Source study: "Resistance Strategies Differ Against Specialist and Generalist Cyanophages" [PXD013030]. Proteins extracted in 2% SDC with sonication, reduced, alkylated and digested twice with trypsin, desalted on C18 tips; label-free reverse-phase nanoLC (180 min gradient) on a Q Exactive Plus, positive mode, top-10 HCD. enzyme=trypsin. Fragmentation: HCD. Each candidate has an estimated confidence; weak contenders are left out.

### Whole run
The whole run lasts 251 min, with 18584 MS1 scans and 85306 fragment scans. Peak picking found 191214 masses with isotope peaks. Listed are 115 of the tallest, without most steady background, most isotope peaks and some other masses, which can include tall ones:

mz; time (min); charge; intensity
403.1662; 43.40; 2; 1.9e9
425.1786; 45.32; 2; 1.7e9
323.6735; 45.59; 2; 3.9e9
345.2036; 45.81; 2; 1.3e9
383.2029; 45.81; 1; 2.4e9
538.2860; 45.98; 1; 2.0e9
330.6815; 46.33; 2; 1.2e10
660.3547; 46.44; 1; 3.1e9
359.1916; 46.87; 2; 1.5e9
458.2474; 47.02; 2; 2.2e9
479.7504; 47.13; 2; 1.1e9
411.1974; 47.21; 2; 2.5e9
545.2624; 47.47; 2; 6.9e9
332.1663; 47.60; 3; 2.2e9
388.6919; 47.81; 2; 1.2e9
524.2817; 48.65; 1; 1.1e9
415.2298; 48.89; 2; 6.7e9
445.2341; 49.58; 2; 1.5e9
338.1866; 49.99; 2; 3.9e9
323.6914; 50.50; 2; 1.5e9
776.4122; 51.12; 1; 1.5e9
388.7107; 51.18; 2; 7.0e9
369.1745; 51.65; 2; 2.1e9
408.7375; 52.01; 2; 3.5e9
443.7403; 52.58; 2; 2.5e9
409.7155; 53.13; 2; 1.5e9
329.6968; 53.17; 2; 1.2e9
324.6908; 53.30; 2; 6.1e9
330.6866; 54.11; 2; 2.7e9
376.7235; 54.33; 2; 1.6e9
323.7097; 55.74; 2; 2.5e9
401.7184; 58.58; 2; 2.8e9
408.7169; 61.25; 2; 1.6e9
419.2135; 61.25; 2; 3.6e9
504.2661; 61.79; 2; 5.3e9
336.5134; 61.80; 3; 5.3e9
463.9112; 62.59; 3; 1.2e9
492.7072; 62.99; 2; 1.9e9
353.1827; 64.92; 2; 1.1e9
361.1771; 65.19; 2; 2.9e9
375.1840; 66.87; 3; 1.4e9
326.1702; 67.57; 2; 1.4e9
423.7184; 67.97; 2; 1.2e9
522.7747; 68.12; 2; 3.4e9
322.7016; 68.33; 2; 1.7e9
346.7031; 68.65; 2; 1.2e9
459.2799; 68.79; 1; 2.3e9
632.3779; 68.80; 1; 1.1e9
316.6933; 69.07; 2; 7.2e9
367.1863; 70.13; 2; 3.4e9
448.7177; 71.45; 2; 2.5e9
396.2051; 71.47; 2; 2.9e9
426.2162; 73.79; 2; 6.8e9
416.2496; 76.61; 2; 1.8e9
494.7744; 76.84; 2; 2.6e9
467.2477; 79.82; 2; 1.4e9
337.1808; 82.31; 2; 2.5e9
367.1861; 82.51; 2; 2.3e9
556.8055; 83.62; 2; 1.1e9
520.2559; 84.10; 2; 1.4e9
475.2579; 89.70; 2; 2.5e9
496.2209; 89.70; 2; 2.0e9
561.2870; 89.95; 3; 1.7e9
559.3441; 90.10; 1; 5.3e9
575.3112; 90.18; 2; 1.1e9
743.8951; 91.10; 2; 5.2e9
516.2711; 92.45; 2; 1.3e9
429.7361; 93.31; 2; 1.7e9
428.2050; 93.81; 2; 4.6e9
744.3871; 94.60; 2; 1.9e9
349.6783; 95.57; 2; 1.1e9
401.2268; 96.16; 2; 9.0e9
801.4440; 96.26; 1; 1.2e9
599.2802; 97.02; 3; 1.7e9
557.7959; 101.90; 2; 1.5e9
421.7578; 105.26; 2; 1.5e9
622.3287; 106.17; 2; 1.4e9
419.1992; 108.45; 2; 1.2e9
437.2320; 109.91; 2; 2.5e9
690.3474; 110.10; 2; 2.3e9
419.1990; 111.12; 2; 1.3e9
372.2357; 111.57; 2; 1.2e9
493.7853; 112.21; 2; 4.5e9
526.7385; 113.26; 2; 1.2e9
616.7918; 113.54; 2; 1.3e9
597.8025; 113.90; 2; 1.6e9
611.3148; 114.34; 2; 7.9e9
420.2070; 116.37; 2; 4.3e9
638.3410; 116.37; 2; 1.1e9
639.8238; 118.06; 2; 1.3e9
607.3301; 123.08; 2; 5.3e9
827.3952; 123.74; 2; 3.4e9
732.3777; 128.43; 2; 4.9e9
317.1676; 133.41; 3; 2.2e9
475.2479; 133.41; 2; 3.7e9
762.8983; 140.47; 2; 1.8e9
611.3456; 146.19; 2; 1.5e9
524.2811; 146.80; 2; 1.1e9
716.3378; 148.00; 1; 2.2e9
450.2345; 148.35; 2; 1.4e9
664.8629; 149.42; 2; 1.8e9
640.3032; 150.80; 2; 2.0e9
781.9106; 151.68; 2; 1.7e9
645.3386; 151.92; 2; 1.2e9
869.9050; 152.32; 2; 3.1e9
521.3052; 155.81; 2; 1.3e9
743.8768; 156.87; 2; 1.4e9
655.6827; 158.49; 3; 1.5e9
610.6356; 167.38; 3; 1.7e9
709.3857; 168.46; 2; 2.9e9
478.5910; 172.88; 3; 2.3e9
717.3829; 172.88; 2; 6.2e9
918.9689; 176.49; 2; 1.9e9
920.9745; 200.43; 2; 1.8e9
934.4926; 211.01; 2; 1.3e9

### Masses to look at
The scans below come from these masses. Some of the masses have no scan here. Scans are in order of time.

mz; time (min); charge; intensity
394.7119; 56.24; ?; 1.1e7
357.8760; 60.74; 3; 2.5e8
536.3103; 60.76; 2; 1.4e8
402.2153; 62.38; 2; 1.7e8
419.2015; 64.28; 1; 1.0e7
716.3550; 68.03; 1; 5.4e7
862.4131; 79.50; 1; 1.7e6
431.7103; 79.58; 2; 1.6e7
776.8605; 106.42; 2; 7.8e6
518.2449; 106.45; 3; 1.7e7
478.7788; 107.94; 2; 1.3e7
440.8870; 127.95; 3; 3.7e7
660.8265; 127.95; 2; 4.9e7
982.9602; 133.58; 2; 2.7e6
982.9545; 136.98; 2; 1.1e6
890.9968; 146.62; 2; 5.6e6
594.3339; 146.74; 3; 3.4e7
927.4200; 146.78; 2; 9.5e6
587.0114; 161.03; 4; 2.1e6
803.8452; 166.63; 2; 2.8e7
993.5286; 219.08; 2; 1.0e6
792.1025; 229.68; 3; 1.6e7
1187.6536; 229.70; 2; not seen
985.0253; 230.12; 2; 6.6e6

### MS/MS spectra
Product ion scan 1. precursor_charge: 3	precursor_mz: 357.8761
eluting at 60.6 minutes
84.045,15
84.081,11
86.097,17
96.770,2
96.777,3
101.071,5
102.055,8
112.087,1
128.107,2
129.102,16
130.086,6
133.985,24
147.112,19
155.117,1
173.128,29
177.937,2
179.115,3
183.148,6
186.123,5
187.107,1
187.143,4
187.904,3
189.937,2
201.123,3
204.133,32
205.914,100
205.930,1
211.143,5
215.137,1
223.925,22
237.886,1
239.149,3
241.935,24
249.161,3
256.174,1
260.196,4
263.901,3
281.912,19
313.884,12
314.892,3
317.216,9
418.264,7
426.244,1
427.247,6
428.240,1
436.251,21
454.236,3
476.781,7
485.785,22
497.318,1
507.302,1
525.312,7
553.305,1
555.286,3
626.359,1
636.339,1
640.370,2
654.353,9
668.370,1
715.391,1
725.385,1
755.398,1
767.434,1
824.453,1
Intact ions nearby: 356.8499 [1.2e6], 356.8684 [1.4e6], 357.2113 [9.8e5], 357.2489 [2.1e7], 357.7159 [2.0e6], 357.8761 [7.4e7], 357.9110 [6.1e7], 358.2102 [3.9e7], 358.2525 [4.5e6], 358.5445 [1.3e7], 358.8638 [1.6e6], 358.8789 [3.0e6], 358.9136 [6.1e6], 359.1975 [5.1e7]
Proposed sequence: TVRPAETIGK (near certain)
Matched peaks:
mz,ion
204.133,y2+
173.128,a2+
485.785,y9++
436.251,y8++
147.112,y1+
86.097,Imm-L/I
129.102,y1-H2O+
84.045,Imm-E-H2O
84.081,Imm-K-NH3
654.353,b6+
317.216,y3+
102.055,Imm-E
418.264,y4+
476.781,y9-H2O++
525.312,b5+
130.086,y1-NH3+
427.247,y8-H2O++
186.123,y2-H2O+
201.123,b2+
454.236,int RPAE
179.115,b3++
755.398,b7+
715.391,y7+
636.339,b6-H2O+
626.359,a6+
497.318,a5+
112.087,Imm-R-NH3
187.107,y2-NH3+
507.302,b5-H2O+

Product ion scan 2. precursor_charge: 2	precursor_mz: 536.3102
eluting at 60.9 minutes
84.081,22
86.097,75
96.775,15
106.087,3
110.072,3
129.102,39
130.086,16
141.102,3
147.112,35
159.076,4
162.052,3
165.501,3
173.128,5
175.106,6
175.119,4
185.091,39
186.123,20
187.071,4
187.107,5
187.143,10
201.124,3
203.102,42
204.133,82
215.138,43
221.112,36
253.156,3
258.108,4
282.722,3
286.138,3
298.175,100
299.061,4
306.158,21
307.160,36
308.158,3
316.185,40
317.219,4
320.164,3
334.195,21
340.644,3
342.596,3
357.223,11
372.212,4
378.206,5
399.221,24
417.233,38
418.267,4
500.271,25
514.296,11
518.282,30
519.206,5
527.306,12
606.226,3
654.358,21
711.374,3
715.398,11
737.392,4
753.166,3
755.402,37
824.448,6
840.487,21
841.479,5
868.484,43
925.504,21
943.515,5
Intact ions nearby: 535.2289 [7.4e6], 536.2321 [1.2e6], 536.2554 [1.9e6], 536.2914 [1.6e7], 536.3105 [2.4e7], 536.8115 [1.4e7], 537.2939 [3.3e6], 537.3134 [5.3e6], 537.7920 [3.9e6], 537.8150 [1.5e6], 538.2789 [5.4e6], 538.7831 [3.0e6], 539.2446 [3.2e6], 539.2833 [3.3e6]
Same neutral mass as scan 1, in a different charge state and at about the same time. Shared peaks include that scan's b2+, b6+, b7+, y1+, y2+, y3+, y4+ and y7+.
Proposed sequence: TVRPAETIGK (near certain)
Matched peaks:
mz,ion
204.133,y2+
86.097,Imm-L/I
868.484,b8+
129.102,y1-H2O+
755.402,b7+
147.112,y1+
84.081,Imm-K-NH3
654.358,b6+
840.487,a8+
925.504,b9+
186.123,y2-H2O+
130.086,y1-NH3+
527.306,prec-H2O++
357.223,b3+
715.398,y7+
187.107,y2-NH3+
173.128,a2+
378.206,b7++
737.392,b7-H2O+
317.219,y3+
418.267,y4+
201.124,b2+

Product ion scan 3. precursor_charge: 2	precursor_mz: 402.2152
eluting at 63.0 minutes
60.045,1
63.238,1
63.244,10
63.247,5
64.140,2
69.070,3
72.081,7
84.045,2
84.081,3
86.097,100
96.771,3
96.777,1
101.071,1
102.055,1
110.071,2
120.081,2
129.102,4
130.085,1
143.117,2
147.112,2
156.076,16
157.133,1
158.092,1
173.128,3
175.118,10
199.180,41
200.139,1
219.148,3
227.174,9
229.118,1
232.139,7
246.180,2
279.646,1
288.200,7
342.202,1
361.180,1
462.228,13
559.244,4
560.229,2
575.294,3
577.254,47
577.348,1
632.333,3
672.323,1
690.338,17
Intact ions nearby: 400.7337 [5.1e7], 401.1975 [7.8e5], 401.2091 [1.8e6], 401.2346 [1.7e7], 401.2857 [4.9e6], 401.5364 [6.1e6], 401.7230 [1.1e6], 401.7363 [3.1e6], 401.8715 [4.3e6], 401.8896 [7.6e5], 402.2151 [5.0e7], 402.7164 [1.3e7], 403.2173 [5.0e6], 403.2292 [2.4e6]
Proposed sequence: ILDTEGR (near certain)
Matched peaks:
mz,ion
86.097,Imm-L/I
577.254,y5+
199.180,a2+
690.338,y6+
462.228,y4+
175.118,y1+
227.174,b2+
232.139,y2+
559.244,y5-H2O+
560.229,y5-NH3+
84.045,Imm-E-H2O
342.202,b3+
361.180,y3+
229.118,int LD
102.055,Imm-E
672.323,y6-H2O+
158.092,y1-NH3+

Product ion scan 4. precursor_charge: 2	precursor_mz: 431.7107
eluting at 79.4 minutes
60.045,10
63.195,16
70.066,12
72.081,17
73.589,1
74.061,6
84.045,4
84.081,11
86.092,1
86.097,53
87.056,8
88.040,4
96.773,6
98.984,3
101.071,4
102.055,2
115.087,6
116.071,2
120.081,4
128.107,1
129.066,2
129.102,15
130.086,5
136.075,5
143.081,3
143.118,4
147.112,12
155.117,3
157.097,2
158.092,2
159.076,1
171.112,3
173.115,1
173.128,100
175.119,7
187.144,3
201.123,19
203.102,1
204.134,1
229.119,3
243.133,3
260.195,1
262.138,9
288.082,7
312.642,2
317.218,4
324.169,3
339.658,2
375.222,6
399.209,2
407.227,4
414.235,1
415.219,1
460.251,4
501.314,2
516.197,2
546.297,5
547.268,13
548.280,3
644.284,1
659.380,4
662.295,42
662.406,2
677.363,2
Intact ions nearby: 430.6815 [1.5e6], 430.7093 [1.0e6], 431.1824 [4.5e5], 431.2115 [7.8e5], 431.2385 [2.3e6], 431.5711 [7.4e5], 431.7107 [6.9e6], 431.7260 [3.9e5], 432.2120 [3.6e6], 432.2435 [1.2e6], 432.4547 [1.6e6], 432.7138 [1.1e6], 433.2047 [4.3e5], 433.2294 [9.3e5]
Proposed sequence: SLDGDLDK (near certain)
Matched peaks:
mz,ion
173.128,a2+
86.097,Imm-L/I
662.295,y6+
201.123,b2+
129.102,y1-H2O+
547.268,y5+
147.112,y1+
84.081,Imm-K-NH3
60.045,a1+
262.138,y2+
288.082,int DGD
375.222,y3+
130.086,y1-NH3+
88.040,Imm-D
229.119,int LD
644.284,y6-H2O+

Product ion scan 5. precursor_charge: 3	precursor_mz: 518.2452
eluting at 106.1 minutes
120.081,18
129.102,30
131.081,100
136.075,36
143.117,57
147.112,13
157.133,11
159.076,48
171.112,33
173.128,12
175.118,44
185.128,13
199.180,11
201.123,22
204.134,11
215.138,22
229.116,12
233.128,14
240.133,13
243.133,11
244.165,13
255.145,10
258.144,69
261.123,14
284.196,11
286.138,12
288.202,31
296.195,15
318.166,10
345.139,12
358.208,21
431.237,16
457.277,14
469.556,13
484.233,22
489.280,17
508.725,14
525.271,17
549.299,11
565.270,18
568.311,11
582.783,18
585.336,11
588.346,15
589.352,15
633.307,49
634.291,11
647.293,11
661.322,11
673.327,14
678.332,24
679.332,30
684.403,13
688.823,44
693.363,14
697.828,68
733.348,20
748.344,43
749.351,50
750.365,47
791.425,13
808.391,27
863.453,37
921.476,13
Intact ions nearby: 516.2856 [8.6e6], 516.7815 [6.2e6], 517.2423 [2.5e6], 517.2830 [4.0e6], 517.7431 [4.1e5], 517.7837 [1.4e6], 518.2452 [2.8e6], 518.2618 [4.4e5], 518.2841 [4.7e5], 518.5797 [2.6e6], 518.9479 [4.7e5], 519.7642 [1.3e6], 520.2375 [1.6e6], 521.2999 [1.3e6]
Proposed sequence: SAETDQIDKFNER (near certain)
Matched peaks:
mz,ion
131.081,a2+
697.828,y11++
633.307,y10++
159.076,b2+
175.118,y1+
688.823,y11-H2O++
808.391,y6+
733.348,y12++
120.081,Imm-F
565.270,y4+
582.783,y9++
525.271,y8++
693.363,y5+
921.476,y7+
345.139,int TDQ

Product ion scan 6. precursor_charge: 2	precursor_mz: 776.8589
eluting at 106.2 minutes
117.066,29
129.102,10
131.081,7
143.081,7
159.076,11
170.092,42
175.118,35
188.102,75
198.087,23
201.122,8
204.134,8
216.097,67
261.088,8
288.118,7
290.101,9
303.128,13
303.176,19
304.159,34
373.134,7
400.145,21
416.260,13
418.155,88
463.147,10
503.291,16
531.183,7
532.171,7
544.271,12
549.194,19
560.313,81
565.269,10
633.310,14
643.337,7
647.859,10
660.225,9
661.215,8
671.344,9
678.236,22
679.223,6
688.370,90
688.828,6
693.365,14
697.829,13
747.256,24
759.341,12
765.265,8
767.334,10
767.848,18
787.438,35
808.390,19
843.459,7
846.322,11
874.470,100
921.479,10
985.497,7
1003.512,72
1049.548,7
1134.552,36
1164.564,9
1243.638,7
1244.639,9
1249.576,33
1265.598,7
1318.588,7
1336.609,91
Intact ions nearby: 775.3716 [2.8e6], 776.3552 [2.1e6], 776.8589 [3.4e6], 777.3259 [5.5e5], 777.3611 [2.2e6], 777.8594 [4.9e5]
Same neutral mass as scan 5, in a different charge state and at about the same time. Shared peaks include that scan's b2+, y1+, y4+, y5+, y6+, y7+, y10++ and y11++.
Proposed sequence: SAETDQIDKFNER (very likely)
Matched peaks:
mz,ion
175.118,y1+
304.159,y2+
1249.576,b11+
808.390,y6+
767.848,prec-H2O++
633.310,y10++
693.365,y5+
697.829,y11++
159.076,b2+
565.269,y4+
921.479,y7+
1164.564,y9+
1049.548,y8+
288.118,b3+
131.081,a2+
1265.598,y10+
688.828,y11-H2O++

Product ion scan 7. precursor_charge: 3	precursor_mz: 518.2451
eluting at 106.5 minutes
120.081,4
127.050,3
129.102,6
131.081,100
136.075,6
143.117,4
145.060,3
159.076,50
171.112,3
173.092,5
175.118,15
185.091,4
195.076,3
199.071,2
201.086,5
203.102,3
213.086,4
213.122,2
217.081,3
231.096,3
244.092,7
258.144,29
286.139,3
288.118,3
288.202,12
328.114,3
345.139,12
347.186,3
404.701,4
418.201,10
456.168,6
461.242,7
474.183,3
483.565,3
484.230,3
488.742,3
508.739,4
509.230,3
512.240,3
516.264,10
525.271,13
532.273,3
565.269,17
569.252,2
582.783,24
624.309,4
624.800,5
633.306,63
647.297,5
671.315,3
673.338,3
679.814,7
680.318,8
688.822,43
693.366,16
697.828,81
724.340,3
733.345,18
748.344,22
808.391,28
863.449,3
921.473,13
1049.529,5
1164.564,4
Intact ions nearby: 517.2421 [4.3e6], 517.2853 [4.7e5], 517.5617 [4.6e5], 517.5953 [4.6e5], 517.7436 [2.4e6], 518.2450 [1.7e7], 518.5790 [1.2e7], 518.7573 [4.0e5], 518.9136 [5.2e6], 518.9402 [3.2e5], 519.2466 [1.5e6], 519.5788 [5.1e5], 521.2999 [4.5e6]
The same precursor as scan 5 and at about the same time. Recurring here: scan 5's y5+, y6+, y7+, y8++, y9++, y10++, y11++ and y12++.
Proposed sequence: SAETDQIDKFNER (near certain)
Matched peaks:
mz,ion
131.081,a2+
697.828,y11++
633.306,y10++
159.076,b2+
688.822,y11-H2O++
808.391,y6+
582.783,y9++
733.345,y12++
565.269,y4+
693.366,y5+
175.118,y1+
921.473,y7+
525.271,y8++
345.139,int TDQ
418.201,y3+
516.264,y8-H2O++
244.092,int DQ
461.242,y7++
173.092,int AE-CO
201.086,int AE
624.800,y10-NH3++
1049.529,y8+
624.309,y10-H2O++
120.081,Imm-F
1164.564,y9+
404.701,y6++
213.086,int ET-H2O
231.096,int ET
217.081,int TD
203.102,int ET-CO
347.186,y5++
288.118,b3+
512.240,prec-H2O+++
724.340,y12-H2O++
474.183,int ETDQ
199.071,int TD-H2O

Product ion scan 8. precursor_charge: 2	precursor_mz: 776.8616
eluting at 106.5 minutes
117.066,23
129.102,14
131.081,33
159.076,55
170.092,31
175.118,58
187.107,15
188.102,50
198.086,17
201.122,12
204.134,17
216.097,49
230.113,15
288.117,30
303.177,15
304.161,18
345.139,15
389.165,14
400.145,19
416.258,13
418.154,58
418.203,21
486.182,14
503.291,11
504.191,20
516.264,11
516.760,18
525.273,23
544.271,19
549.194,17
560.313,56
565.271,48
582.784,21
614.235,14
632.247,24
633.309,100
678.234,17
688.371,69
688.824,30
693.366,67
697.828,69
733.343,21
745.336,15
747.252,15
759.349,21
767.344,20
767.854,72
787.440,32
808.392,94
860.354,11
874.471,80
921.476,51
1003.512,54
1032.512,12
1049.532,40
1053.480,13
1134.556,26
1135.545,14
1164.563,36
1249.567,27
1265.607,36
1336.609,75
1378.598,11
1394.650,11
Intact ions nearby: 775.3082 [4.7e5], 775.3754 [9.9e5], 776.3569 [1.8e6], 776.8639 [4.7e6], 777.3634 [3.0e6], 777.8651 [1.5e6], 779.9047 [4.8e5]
Same neutral mass as scan 7, at another charge and at about the same time. Recurring here: that scan's y7+, y8+, y8++, y9+, y9++, y10++, y11++ and y12++.
Proposed sequence: SAETDQIDKFNER (near certain)
Matched peaks:
mz,ion
633.309,y10++
808.392,y6+
767.854,prec-H2O++
697.828,y11++
693.366,y5+
175.118,y1+
159.076,b2+
921.476,y7+
565.271,y4+
1049.532,y8+
1164.563,y9+
1265.607,y10+
131.081,a2+
688.824,y11-H2O++
288.117,b3+
1249.567,b11+
632.247,b6+
525.273,y8++
418.203,y3+
582.784,y9++
733.343,y12++
504.191,b5+
304.161,y2+
516.760,y8-NH3++
345.139,int TDQ
745.336,b7+
486.182,b5-H2O+
614.235,b6-H2O+
389.165,b4+
1032.512,y8-NH3+
1378.598,b12+
860.354,b8+
1394.650,y11+
516.264,y8-H2O++

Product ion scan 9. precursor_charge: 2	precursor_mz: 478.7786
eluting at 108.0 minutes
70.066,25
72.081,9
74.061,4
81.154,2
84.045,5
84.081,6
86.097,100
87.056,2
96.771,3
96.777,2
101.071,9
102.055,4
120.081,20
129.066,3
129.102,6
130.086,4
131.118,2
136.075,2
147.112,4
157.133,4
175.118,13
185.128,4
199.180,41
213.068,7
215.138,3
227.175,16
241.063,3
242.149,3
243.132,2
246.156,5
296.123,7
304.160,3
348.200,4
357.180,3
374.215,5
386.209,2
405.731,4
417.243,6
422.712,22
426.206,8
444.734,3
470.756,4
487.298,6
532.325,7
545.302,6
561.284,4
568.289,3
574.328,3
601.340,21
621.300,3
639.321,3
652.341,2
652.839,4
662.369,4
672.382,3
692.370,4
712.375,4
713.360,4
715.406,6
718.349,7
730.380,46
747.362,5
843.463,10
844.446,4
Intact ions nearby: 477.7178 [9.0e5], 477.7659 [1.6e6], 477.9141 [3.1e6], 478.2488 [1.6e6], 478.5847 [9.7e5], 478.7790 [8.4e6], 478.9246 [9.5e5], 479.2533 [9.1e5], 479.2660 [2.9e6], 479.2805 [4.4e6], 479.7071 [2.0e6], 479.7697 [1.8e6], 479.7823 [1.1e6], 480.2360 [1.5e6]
Proposed sequence: LLENLQAR (near certain)
Matched peaks:
mz,ion
86.097,Imm-L/I
730.380,y6+
199.180,a2+
601.340,y5+
227.175,b2+
175.118,y1+
843.463,y7+
101.071,Imm-Q
487.298,y4+
84.045,Imm-E-H2O
374.215,y3+
246.156,y2+
713.360,y6-NH3+
712.375,y6-H2O+
102.055,Imm-E
242.149,int LQ
215.138,int LE-CO
357.180,y6-NH3++
243.132,int LE
87.056,Imm-N

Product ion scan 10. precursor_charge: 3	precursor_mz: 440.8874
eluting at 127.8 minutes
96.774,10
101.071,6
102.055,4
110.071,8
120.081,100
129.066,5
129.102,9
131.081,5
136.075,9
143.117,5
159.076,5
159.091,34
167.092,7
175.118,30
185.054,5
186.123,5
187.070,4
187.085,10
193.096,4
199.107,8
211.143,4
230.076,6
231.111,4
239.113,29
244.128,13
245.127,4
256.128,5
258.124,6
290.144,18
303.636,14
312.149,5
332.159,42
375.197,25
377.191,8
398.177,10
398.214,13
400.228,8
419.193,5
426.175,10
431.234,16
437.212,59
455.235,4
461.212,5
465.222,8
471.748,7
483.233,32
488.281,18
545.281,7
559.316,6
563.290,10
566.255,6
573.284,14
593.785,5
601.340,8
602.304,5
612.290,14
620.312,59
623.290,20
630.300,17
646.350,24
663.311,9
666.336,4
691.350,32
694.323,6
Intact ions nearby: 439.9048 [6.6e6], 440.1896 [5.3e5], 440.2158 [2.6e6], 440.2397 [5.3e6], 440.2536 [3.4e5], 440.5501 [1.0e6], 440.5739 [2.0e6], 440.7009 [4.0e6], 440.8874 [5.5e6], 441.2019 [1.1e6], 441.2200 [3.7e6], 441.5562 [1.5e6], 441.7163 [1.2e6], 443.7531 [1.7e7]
Proposed sequence: HTPFFAGYRPQ (near certain)
Matched peaks:
mz,ion
120.081,Imm-F
620.312,y5+
483.233,b4+
691.350,y6+
239.113,b2+
630.300,b5+
612.290,b5-H2O+
244.128,y2+
563.290,y4+
136.075,Imm-Y
377.191,int GYR
110.071,Imm-H
400.228,y3+
465.222,b4-H2O+
545.281,y4-H2O+
101.071,Imm-Q
602.304,a5+
129.066,y1-H2O+
461.212,b8++
455.235,a4+

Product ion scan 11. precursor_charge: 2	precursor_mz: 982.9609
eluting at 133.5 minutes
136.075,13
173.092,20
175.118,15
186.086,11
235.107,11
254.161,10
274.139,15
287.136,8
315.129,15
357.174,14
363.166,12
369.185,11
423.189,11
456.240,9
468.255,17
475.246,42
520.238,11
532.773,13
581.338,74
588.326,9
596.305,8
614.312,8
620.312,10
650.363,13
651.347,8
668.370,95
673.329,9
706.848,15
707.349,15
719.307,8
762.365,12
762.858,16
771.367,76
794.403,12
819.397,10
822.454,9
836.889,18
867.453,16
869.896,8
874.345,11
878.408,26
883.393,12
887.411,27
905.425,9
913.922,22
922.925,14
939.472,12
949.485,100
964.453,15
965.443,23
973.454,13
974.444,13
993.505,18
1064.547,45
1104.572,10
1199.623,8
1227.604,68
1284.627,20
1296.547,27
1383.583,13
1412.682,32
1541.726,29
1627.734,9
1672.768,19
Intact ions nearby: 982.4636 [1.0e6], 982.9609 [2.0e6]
Proposed sequence: RPDVISPGGNAYGEEMTAT (very likely)
Matched peaks:
mz,ion
668.370,b6+
581.338,b5+
1227.604,b12+
1064.547,b11+
173.092,y2-H2O+
1284.627,b13+
993.505,b10+
468.255,b4+
762.858,b15-H2O++
274.139,y3-H2O+
707.349,b14++
974.444,prec-NH3++
532.773,b11++
650.363,b6-H2O+
136.075,Imm-Y
369.185,b3+
423.189,y4+
254.161,b2+
822.454,b8+
614.312,b12++
651.347,b6-NH3+

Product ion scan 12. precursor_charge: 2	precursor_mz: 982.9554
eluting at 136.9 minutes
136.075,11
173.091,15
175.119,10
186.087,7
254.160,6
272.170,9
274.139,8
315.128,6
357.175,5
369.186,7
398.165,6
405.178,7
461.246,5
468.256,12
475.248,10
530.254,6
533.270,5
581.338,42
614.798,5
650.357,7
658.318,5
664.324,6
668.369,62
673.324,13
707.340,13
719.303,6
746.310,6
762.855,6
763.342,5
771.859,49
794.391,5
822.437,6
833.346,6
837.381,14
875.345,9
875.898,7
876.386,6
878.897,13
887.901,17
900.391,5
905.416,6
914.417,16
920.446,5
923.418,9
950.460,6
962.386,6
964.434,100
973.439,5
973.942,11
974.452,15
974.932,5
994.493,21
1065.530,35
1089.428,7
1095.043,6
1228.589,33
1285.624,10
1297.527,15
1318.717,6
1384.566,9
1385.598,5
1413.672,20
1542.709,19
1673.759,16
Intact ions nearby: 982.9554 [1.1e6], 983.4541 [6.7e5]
The same precursor as scan 11, but 3 min later. The peaks in common include that scan's b2+, b3+, b4+, b5+, b6+, b8+ and b14++.
Proposed sequence: RPDVISPGGNAYGEEMTAT (near certain)
Matched peaks:
mz,ion
668.369,b6+
771.859,b15++
581.338,b5+
1413.672,b14+
1542.709,b15+
887.901,b17++
914.417,b18-H2O++
1673.759,b16+
1297.527,y13+
173.091,y2-H2O+
974.452,prec-H2O++ isotope
837.381,b16++
707.340,b14++
878.897,b17-H2O++
468.256,b4+
136.075,Imm-Y
973.942,prec-H2O++
1384.566,y14+
923.418,b18++
274.139,y3-H2O+
186.087,int NA
650.357,b6-H2O+
369.186,b3+
405.178,y4-H2O+
254.160,b2+
822.437,b8+
762.855,b15-H2O++
763.342,b15-NH3++

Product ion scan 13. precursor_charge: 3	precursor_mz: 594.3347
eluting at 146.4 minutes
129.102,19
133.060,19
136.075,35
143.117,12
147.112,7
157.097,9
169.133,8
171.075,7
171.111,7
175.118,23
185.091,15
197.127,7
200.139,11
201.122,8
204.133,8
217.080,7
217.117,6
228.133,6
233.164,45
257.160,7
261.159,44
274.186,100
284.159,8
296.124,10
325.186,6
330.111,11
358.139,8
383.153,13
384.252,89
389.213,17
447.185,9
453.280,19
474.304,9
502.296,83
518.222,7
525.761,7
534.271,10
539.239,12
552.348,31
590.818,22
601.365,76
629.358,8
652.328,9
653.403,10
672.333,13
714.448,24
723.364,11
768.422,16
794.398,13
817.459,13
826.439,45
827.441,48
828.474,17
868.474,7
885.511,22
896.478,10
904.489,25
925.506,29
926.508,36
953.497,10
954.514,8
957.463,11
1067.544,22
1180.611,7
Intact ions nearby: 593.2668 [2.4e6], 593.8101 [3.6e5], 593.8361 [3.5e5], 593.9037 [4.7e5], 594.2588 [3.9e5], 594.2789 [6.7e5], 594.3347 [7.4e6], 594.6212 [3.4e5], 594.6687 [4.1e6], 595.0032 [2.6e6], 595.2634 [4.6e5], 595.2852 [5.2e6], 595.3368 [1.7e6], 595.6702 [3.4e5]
Proposed sequence: KAGPVVTDQGNLVLDVR (near certain)
Matched peaks:
mz,ion
274.186,y2+
502.296,y4+
601.365,y5+
552.348,b6+
925.506,a10+
714.448,y6+
175.118,y1+
1067.544,b11+
885.511,y8+
590.818,b12++
453.280,b5+
389.213,y3+
768.422,b8+
200.139,b2+
534.271,b11++
953.497,b10+
896.478,b9+
169.133,int PV-CO
201.122,int VT
217.080,int TD
525.761,b11-NH3++
257.160,b3+
197.127,int PV
325.186,int AGPV
228.133,int NL

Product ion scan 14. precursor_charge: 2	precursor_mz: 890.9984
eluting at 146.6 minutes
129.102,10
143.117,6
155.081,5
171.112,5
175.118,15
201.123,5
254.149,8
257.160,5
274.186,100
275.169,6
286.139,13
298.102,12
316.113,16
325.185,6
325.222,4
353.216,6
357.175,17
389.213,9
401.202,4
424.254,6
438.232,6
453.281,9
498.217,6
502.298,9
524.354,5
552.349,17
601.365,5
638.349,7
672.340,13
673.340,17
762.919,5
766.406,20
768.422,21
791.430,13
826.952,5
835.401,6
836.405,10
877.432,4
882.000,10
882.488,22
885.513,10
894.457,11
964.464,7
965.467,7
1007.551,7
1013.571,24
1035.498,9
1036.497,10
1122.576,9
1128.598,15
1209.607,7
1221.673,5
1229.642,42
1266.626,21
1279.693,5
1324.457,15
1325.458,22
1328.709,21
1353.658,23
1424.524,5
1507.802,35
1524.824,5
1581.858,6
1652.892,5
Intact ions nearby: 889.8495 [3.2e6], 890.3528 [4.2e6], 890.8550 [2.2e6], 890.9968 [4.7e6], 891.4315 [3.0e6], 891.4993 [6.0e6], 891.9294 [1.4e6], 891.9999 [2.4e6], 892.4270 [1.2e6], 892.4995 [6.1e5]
Same neutral mass as scan 13, at another charge and at about the same time. The peaks in common include scan 13's b6+, b8+, y1+, y2+, y3+, y4+, y5+ and y8+.
Proposed sequence: KAGPVVTDQGNLVLDVR (near certain)
Matched peaks:
mz,ion
274.186,y2+
1229.642,y11+
1507.802,b15+
1013.571,y9+
882.488,prec-NH3++
1328.709,y12+
768.422,b8+
552.349,b6+
175.118,y1+
1128.598,y10+
791.430,y15++
885.513,y8+
502.298,y4+
389.213,y3+
453.281,b5+
254.149,int GPV
353.216,int GPVV
325.185,int AGPV
1581.858,y15+
762.919,y14++
1279.693,b13+
524.354,a6+
826.952,y16++
601.365,y5+
1524.824,y14+
201.123,int VT
1652.892,y16+
257.160,b3+
155.081,int GP

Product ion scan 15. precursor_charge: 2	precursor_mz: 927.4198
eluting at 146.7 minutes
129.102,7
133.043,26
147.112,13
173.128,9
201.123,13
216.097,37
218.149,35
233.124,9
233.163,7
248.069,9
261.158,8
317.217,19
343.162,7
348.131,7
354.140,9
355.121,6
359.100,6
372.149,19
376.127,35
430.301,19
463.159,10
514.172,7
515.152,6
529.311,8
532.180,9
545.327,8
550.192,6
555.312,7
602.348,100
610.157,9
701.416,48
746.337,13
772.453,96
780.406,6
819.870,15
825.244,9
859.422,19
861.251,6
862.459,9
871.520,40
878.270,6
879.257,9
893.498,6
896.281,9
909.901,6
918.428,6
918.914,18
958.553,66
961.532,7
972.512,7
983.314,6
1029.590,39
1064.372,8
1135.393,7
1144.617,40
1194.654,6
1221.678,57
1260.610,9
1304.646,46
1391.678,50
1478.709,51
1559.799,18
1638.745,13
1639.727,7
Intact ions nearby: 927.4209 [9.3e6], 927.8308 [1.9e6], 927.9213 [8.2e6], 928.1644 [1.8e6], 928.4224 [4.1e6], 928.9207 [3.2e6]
Proposed sequence: TNC[Carbamidomethyl]SSC[Carbamidomethyl]DASVAVGDLVAK (near certain)
Matched peaks:
mz,ion
602.348,y6+
772.453,y8+
958.553,y10+
1478.709,y15+
1391.678,y14+
701.416,y7+
1304.646,y13+
1144.617,y12+
871.520,y9+
1029.590,y11+
216.097,b2+
218.149,y2+
376.127,b3+
133.043,Imm-C(cam)
317.217,y3+
430.301,y4+
819.870,y16++
1638.745,y16+
147.112,y1+
201.123,y2-NH3+
463.159,b4+
879.257,b8-NH3+
532.180,b5-H2O+
896.281,b8+
248.069,int C[Carbamidomethyl]S
825.244,b7+
1064.372,b10-H2O+
545.327,y5+
129.102,y1-H2O+
343.162,int AVGD
348.131,a3+
878.270,b8-H2O+
359.100,b3-NH3+
983.314,b9+
550.192,b5+

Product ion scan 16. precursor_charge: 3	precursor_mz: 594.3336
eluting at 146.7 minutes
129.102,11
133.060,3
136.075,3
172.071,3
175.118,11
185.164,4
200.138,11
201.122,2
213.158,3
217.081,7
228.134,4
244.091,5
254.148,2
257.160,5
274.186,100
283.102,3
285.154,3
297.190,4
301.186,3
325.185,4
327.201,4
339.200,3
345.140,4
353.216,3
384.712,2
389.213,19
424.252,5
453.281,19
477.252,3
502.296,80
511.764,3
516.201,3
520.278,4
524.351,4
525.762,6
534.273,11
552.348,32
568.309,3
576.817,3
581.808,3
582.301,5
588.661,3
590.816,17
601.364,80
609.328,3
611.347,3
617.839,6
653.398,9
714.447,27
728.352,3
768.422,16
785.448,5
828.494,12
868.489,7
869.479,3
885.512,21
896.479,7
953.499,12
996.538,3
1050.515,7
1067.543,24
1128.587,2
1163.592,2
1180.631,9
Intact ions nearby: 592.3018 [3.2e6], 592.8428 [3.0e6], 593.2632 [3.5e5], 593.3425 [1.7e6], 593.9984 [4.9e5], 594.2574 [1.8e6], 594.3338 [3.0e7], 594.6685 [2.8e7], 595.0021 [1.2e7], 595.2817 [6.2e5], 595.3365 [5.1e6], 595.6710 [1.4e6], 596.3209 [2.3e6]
The same neutral mass as scan 14, in a different charge state and at about the same time. Recurring here: that scan's b8+, y1+, y2+, y3+, y4+, y5+, y8+ and y10+.
Proposed sequence: KAGPVVTDQGNLVLDVR (near certain)
Matched peaks:
mz,ion
274.186,y2+
601.364,y5+
502.296,y4+
552.348,b6+
714.447,y6+
1067.543,b11+
885.512,y8+
389.213,y3+
453.281,b5+
590.816,b12++
768.422,b8+
828.494,y7+
953.499,b10+
175.118,y1+
534.273,b11++
200.138,b2+
653.398,b7+
1180.631,b12+
896.479,b9+
868.489,y8-NH3+
1050.515,b11-NH3+
217.081,int TD
525.762,b11-NH3++
582.301,b12-NH3++
257.160,b3+
244.091,int DQ
228.134,int NL
325.185,int AGPV
185.164,int LV-CO
345.140,int TDQ
327.201,b7++
524.351,a6+
213.158,int LV
353.216,int GPVV
301.186,y5++
996.538,y9-NH3+
285.154,int GNL
172.071,int GN
477.252,b10++
588.661,prec-NH3+++
581.808,b12-H2O++
384.712,b8++
254.148,int GPV
201.122,int VT
1128.587,y10+
1163.592,b12-NH3+

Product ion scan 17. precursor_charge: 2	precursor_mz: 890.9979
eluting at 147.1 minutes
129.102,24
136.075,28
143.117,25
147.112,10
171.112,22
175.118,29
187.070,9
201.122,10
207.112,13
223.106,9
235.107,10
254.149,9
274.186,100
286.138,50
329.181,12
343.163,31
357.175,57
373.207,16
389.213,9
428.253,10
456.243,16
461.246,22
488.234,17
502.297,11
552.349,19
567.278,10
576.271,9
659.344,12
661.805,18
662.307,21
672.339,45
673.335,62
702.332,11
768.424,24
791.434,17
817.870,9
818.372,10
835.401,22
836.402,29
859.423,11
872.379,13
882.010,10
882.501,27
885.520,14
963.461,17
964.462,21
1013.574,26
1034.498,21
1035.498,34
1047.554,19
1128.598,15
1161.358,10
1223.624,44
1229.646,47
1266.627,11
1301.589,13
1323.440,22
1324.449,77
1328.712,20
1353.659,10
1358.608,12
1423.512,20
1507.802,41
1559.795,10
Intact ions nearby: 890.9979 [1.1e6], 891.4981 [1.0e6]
The same precursor as scan 14 and at about the same time. Shared peaks include that scan's y3+, y4+, y8+, y9+, y10+, y11+, y12+ and y15++.
Proposed sequence: KAGPVVTDQGNLVLDVR (near certain)
Matched peaks:
mz,ion
274.186,y2+
1229.646,y11+
1507.802,b15+
175.118,y1+
1013.574,y9+
768.424,b8+
1328.712,y12+
552.349,b6+
791.434,y15++
1128.598,y10+
885.520,y8+
502.297,y4+
389.213,y3+
254.149,int GPV

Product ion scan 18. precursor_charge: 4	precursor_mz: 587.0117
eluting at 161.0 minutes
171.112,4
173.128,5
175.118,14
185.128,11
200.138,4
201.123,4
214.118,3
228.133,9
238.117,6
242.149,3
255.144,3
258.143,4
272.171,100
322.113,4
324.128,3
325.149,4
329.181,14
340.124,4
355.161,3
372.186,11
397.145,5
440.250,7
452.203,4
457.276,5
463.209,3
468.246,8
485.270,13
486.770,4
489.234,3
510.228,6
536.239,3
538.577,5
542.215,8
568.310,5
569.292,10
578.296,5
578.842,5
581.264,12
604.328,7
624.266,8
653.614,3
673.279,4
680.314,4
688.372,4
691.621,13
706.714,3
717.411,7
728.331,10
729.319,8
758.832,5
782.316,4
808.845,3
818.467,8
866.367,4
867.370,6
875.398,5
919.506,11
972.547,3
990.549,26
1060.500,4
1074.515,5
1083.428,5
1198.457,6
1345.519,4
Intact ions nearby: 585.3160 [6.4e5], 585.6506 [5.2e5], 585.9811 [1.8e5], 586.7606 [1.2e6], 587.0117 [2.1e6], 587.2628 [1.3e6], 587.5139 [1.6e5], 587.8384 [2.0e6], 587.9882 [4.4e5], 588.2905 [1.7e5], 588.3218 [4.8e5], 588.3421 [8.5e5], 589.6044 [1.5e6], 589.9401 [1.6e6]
Proposed sequence: DSHGLAFFDGC[Carbamidomethyl]HLYEHADPR isolated at M+1 (near certain)
Matched peaks:
mz,ion
272.171,y2+
175.118,y1+
691.621,b18+++
581.264,b6+
728.331,b7+
729.319,b13++
510.228,b5+
397.145,b4+
875.398,b8+
322.113,b3-H2O+
866.367,b15-H2O++
340.124,b3+
452.203,y11+++
242.149,int GLA
255.144,y2-NH3+
536.239,y18++++
324.128,int HAD
808.845,y13++

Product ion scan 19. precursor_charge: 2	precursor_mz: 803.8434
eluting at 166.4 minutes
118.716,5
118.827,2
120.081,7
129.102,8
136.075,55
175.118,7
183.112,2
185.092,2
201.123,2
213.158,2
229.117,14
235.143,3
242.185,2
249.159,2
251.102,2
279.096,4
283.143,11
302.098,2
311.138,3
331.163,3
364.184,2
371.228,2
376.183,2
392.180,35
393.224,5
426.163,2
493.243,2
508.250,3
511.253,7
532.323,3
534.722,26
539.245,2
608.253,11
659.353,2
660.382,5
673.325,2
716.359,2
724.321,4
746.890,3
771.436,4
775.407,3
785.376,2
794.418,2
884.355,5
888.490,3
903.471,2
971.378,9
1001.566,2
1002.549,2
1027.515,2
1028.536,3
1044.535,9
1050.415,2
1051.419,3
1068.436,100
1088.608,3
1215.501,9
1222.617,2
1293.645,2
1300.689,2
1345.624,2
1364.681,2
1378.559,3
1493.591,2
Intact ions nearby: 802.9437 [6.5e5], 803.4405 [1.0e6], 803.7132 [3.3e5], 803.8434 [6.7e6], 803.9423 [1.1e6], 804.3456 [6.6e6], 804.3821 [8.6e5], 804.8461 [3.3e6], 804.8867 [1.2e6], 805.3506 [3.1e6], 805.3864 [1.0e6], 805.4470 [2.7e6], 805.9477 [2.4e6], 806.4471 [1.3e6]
Proposed sequence: IDYFPSC[Carbamidomethyl]SEDFAR (near certain)
Matched peaks:
mz,ion
1068.436,y9+
136.075,Imm-Y
392.180,b3+
534.722,y9++
229.117,b2+
283.143,int YF-CO
608.253,y10++
971.378,y8+
1215.501,y10+
511.253,a4+
120.081,Imm-F
175.118,y1+
393.224,y3+
884.355,y7+
724.321,y6+
279.096,int DY
1378.559,y11+
1051.419,y9-NH3+
311.138,int YF
508.250,y4+
201.123,a2+
1050.415,y9-H2O+
364.184,a3+
1493.591,y12+
426.163,int DYF
539.245,b4+
251.102,int DY-CO
185.092,int PS

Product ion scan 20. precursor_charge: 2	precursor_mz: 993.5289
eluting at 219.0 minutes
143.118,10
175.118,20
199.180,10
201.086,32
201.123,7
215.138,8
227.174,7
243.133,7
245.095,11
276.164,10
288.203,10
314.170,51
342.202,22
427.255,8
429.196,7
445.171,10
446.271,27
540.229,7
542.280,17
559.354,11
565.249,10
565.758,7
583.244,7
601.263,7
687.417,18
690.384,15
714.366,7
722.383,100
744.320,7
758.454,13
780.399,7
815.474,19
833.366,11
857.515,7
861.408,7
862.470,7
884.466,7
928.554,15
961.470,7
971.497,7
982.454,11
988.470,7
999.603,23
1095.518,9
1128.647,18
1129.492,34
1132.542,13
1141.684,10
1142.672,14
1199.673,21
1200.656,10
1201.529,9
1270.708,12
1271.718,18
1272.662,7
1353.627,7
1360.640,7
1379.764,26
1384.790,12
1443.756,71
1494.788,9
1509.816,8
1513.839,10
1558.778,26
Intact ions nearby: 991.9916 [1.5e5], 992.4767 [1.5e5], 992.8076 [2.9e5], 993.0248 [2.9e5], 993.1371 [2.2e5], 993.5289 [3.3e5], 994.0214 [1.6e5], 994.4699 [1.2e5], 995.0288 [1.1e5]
Proposed sequence: AELLDPM[Oxidation]AEALQQLGLTR isolated at M+1 (very likely)
Matched peaks:
mz,ion
722.383,y13++
1443.756,y13+
314.170,b3+
201.086,b2+
446.271,y4+
1379.764,y13-CH4SO+
1558.778,y14+
999.603,y9+
342.202,int LLD
1199.673,y11+
175.118,y1+
815.474,y7+
687.417,y6+
1128.647,y10+
542.280,b5+
690.384,y13-CH4SO++
928.554,y8+
559.354,y5+
245.095,int PM[Oxidation]
276.164,y2+
445.171,int PM[Oxidation]AE
199.180,int LL-CO
1494.788,y14-CH4SO+
215.138,int LT
427.255,b4+
243.133,int EL
884.466,y16-NH3++
227.174,int LL

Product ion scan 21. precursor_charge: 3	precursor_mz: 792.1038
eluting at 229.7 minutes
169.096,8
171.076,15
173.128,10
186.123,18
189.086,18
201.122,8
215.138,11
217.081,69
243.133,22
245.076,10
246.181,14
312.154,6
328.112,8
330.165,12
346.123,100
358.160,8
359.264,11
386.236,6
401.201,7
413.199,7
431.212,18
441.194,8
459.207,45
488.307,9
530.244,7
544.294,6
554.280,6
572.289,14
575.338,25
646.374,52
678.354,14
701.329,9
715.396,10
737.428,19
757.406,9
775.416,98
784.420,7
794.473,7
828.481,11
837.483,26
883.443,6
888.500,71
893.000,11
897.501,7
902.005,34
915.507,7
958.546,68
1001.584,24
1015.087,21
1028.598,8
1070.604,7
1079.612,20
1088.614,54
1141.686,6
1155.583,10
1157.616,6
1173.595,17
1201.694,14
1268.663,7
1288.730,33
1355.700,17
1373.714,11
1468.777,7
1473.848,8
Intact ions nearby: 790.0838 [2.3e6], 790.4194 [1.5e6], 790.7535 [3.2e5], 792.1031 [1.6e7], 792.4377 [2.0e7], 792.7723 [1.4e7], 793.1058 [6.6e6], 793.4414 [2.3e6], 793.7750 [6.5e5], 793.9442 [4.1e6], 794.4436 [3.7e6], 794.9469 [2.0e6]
Proposed sequence: TDEILESLK[Carbamidomethyl]SLSLLEASELVK (very likely)
Matched peaks:
mz,ion
346.123,b3+
775.416,y7+
888.500,y8+
217.081,b2+
958.546,y17++
1088.614,y10+
646.374,y6+
459.207,b4+
902.005,y16++
1288.730,y12+
837.483,y15++
575.338,y5+
1001.584,y9+
243.133,int EI
1015.087,y18++
1079.612,y19++
737.428,y13++
189.086,a2+
431.212,a4+
1355.700,b12-H2O+
1173.595,b10+
246.181,y2+
1201.694,y11+
678.354,b12-H2O++
572.289,b5+
330.165,int LES
1373.714,b12+
215.138,int EI-CO
359.264,y3+
893.000,y16-H2O++
828.481,y15-H2O++
245.076,int DE
173.128,int SL-CO
1155.583,b10-H2O+
488.307,y4+
757.406,y7-H2O+
701.329,b6+
328.112,b3-H2O+
201.122,int SL
1473.848,y13+
441.194,b4-H2O+
358.160,int DEI
1070.604,y10-H2O+
401.201,int LEAS
1268.663,b11-H2O+
1468.777,b13-H2O+
544.294,a5+
554.280,b5-H2O+
386.236,int SLK[Carbamidomethyl]
883.443,b8-H2O+
312.154,int LES-H2O

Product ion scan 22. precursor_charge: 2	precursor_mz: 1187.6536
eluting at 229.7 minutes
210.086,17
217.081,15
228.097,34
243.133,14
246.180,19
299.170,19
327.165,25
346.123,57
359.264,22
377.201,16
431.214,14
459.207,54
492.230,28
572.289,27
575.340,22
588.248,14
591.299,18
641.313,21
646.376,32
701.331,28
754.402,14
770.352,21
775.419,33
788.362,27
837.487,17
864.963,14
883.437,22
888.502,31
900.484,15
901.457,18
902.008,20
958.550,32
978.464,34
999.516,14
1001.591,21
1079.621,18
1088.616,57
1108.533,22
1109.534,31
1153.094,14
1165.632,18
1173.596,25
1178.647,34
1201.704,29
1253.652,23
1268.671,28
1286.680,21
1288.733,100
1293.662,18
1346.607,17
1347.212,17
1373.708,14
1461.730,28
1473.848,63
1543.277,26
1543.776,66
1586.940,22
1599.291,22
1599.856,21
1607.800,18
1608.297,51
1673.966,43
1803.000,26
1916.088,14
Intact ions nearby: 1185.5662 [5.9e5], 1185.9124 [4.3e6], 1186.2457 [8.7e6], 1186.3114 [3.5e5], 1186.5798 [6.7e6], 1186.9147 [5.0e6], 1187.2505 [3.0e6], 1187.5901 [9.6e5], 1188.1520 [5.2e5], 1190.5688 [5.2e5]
Same neutral mass as scan 21, at another charge and at about the same time. Shared peaks include that scan's y10+, y11+, y12+, y13+, y15++, y16++, y17++ and y19++.
Proposed sequence: TDEILESLK[Carbamidomethyl]SLSLLEASELVK (very likely)
Matched peaks:
mz,ion
1288.733,y12+
1473.848,y13+
1088.616,y10+
346.123,b3+
459.207,b4+
1673.966,y15+
1178.647,prec-H2O++
775.419,y7+
646.376,y6+
958.550,y17++
888.502,y8+
1201.704,y11+
1268.671,b11-H2O+
701.331,b6+
572.289,b5+
788.362,b7+
1803.000,y16+
1173.596,b10+
1586.940,y14+
883.437,b8-H2O+
575.340,y5+
359.264,y3+
1286.680,b11+
1001.591,y9+
770.352,b7-H2O+
902.008,y16++
246.180,y2+
1079.621,y19++
901.457,b8+
837.487,y15++
217.081,b2+
900.484,b16++
1916.088,y17+
864.963,b15++
1373.708,b12+
431.214,a4+
999.516,b18-H2O++
243.133,int EI

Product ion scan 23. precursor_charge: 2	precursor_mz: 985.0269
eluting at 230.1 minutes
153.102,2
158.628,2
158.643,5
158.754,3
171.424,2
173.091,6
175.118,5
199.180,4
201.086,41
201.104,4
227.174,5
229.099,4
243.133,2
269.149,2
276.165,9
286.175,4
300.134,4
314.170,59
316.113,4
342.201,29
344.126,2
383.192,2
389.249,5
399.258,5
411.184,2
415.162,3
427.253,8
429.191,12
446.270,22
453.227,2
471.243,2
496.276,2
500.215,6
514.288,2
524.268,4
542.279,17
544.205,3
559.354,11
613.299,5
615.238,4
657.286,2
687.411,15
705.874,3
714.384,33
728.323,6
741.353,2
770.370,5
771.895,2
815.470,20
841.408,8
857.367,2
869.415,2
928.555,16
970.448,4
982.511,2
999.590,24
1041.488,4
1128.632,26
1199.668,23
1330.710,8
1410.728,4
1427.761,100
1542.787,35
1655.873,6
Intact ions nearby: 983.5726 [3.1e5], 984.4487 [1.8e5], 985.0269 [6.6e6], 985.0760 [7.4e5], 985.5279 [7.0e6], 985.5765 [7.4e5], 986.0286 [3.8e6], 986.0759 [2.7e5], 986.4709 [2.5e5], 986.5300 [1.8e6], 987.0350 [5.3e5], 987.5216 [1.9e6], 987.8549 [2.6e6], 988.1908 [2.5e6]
Proposed sequence: AELLDPMAEALQQLGLTR (near certain)
Matched peaks:
mz,ion
1427.761,y13+
314.170,b3+
201.086,b2+
1542.787,y14+
714.384,y13++
342.201,int LLD
1128.632,y10+
999.590,y9+
1199.668,y11+
446.270,y4+
815.470,y7+
542.279,b5+
928.555,y8+
687.411,y6+
559.354,y5+
276.165,y2+
427.253,b4+
841.408,b8+
1330.710,y12+
173.091,a2+
1655.873,y15+
500.215,int PMAEA
399.258,a4+
175.118,y1+
770.370,b7+
613.299,int PMAEAL
227.174,int LL
389.249,y3+
286.175,a3+
199.180,int LL-CO
1041.488,b10+
229.099,int PM
300.134,int PMA
524.268,b5-H2O+
970.448,b9+
201.104,int PM-CO
1410.728,y13-NH3+
705.874,y13-NH3++
415.162,int DPMA
344.126,int DPM
771.895,y14++
471.243,int ELLD
514.288,a5+
243.133,int EL

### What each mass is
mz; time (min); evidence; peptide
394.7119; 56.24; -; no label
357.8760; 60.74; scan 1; TVRPAETIGK
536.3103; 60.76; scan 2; TVRPAETIGK
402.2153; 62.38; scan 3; ILDTEGR
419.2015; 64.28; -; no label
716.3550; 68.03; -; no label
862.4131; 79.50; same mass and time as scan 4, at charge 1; SLDGDLDK
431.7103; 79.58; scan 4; SLDGDLDK
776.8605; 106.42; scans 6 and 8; SAETDQIDKFNER
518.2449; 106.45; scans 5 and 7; SAETDQIDKFNER
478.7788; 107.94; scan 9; LLENLQAR
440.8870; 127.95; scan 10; HTPFFAGYRPQ
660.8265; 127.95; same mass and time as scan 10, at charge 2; HTPFFAGYRPQ
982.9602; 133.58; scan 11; RPDVISPGGNAYGEEMTAT
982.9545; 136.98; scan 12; RPDVISPGGNAYGEEMTAT
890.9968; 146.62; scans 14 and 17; KAGPVVTDQGNLVLDVR
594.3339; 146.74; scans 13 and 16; KAGPVVTDQGNLVLDVR
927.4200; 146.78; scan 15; TNC[Carbamidomethyl]SSC[Carbamidomethyl]DASVAVGDLVAK
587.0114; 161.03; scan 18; DSHGLAFFDGC[Carbamidomethyl]HLYEHADPR isolated at M+1
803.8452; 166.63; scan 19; IDYFPSC[Carbamidomethyl]SEDFAR
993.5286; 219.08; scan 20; AELLDPM[Oxidation]AEALQQLGLTR isolated at M+1
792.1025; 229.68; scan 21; TDEILESLK[Carbamidomethyl]SLSLLEASELVK
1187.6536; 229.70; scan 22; TDEILESLK[Carbamidomethyl]SLSLLEASELVK
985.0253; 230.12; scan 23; AELLDPMAEALQQLGLTR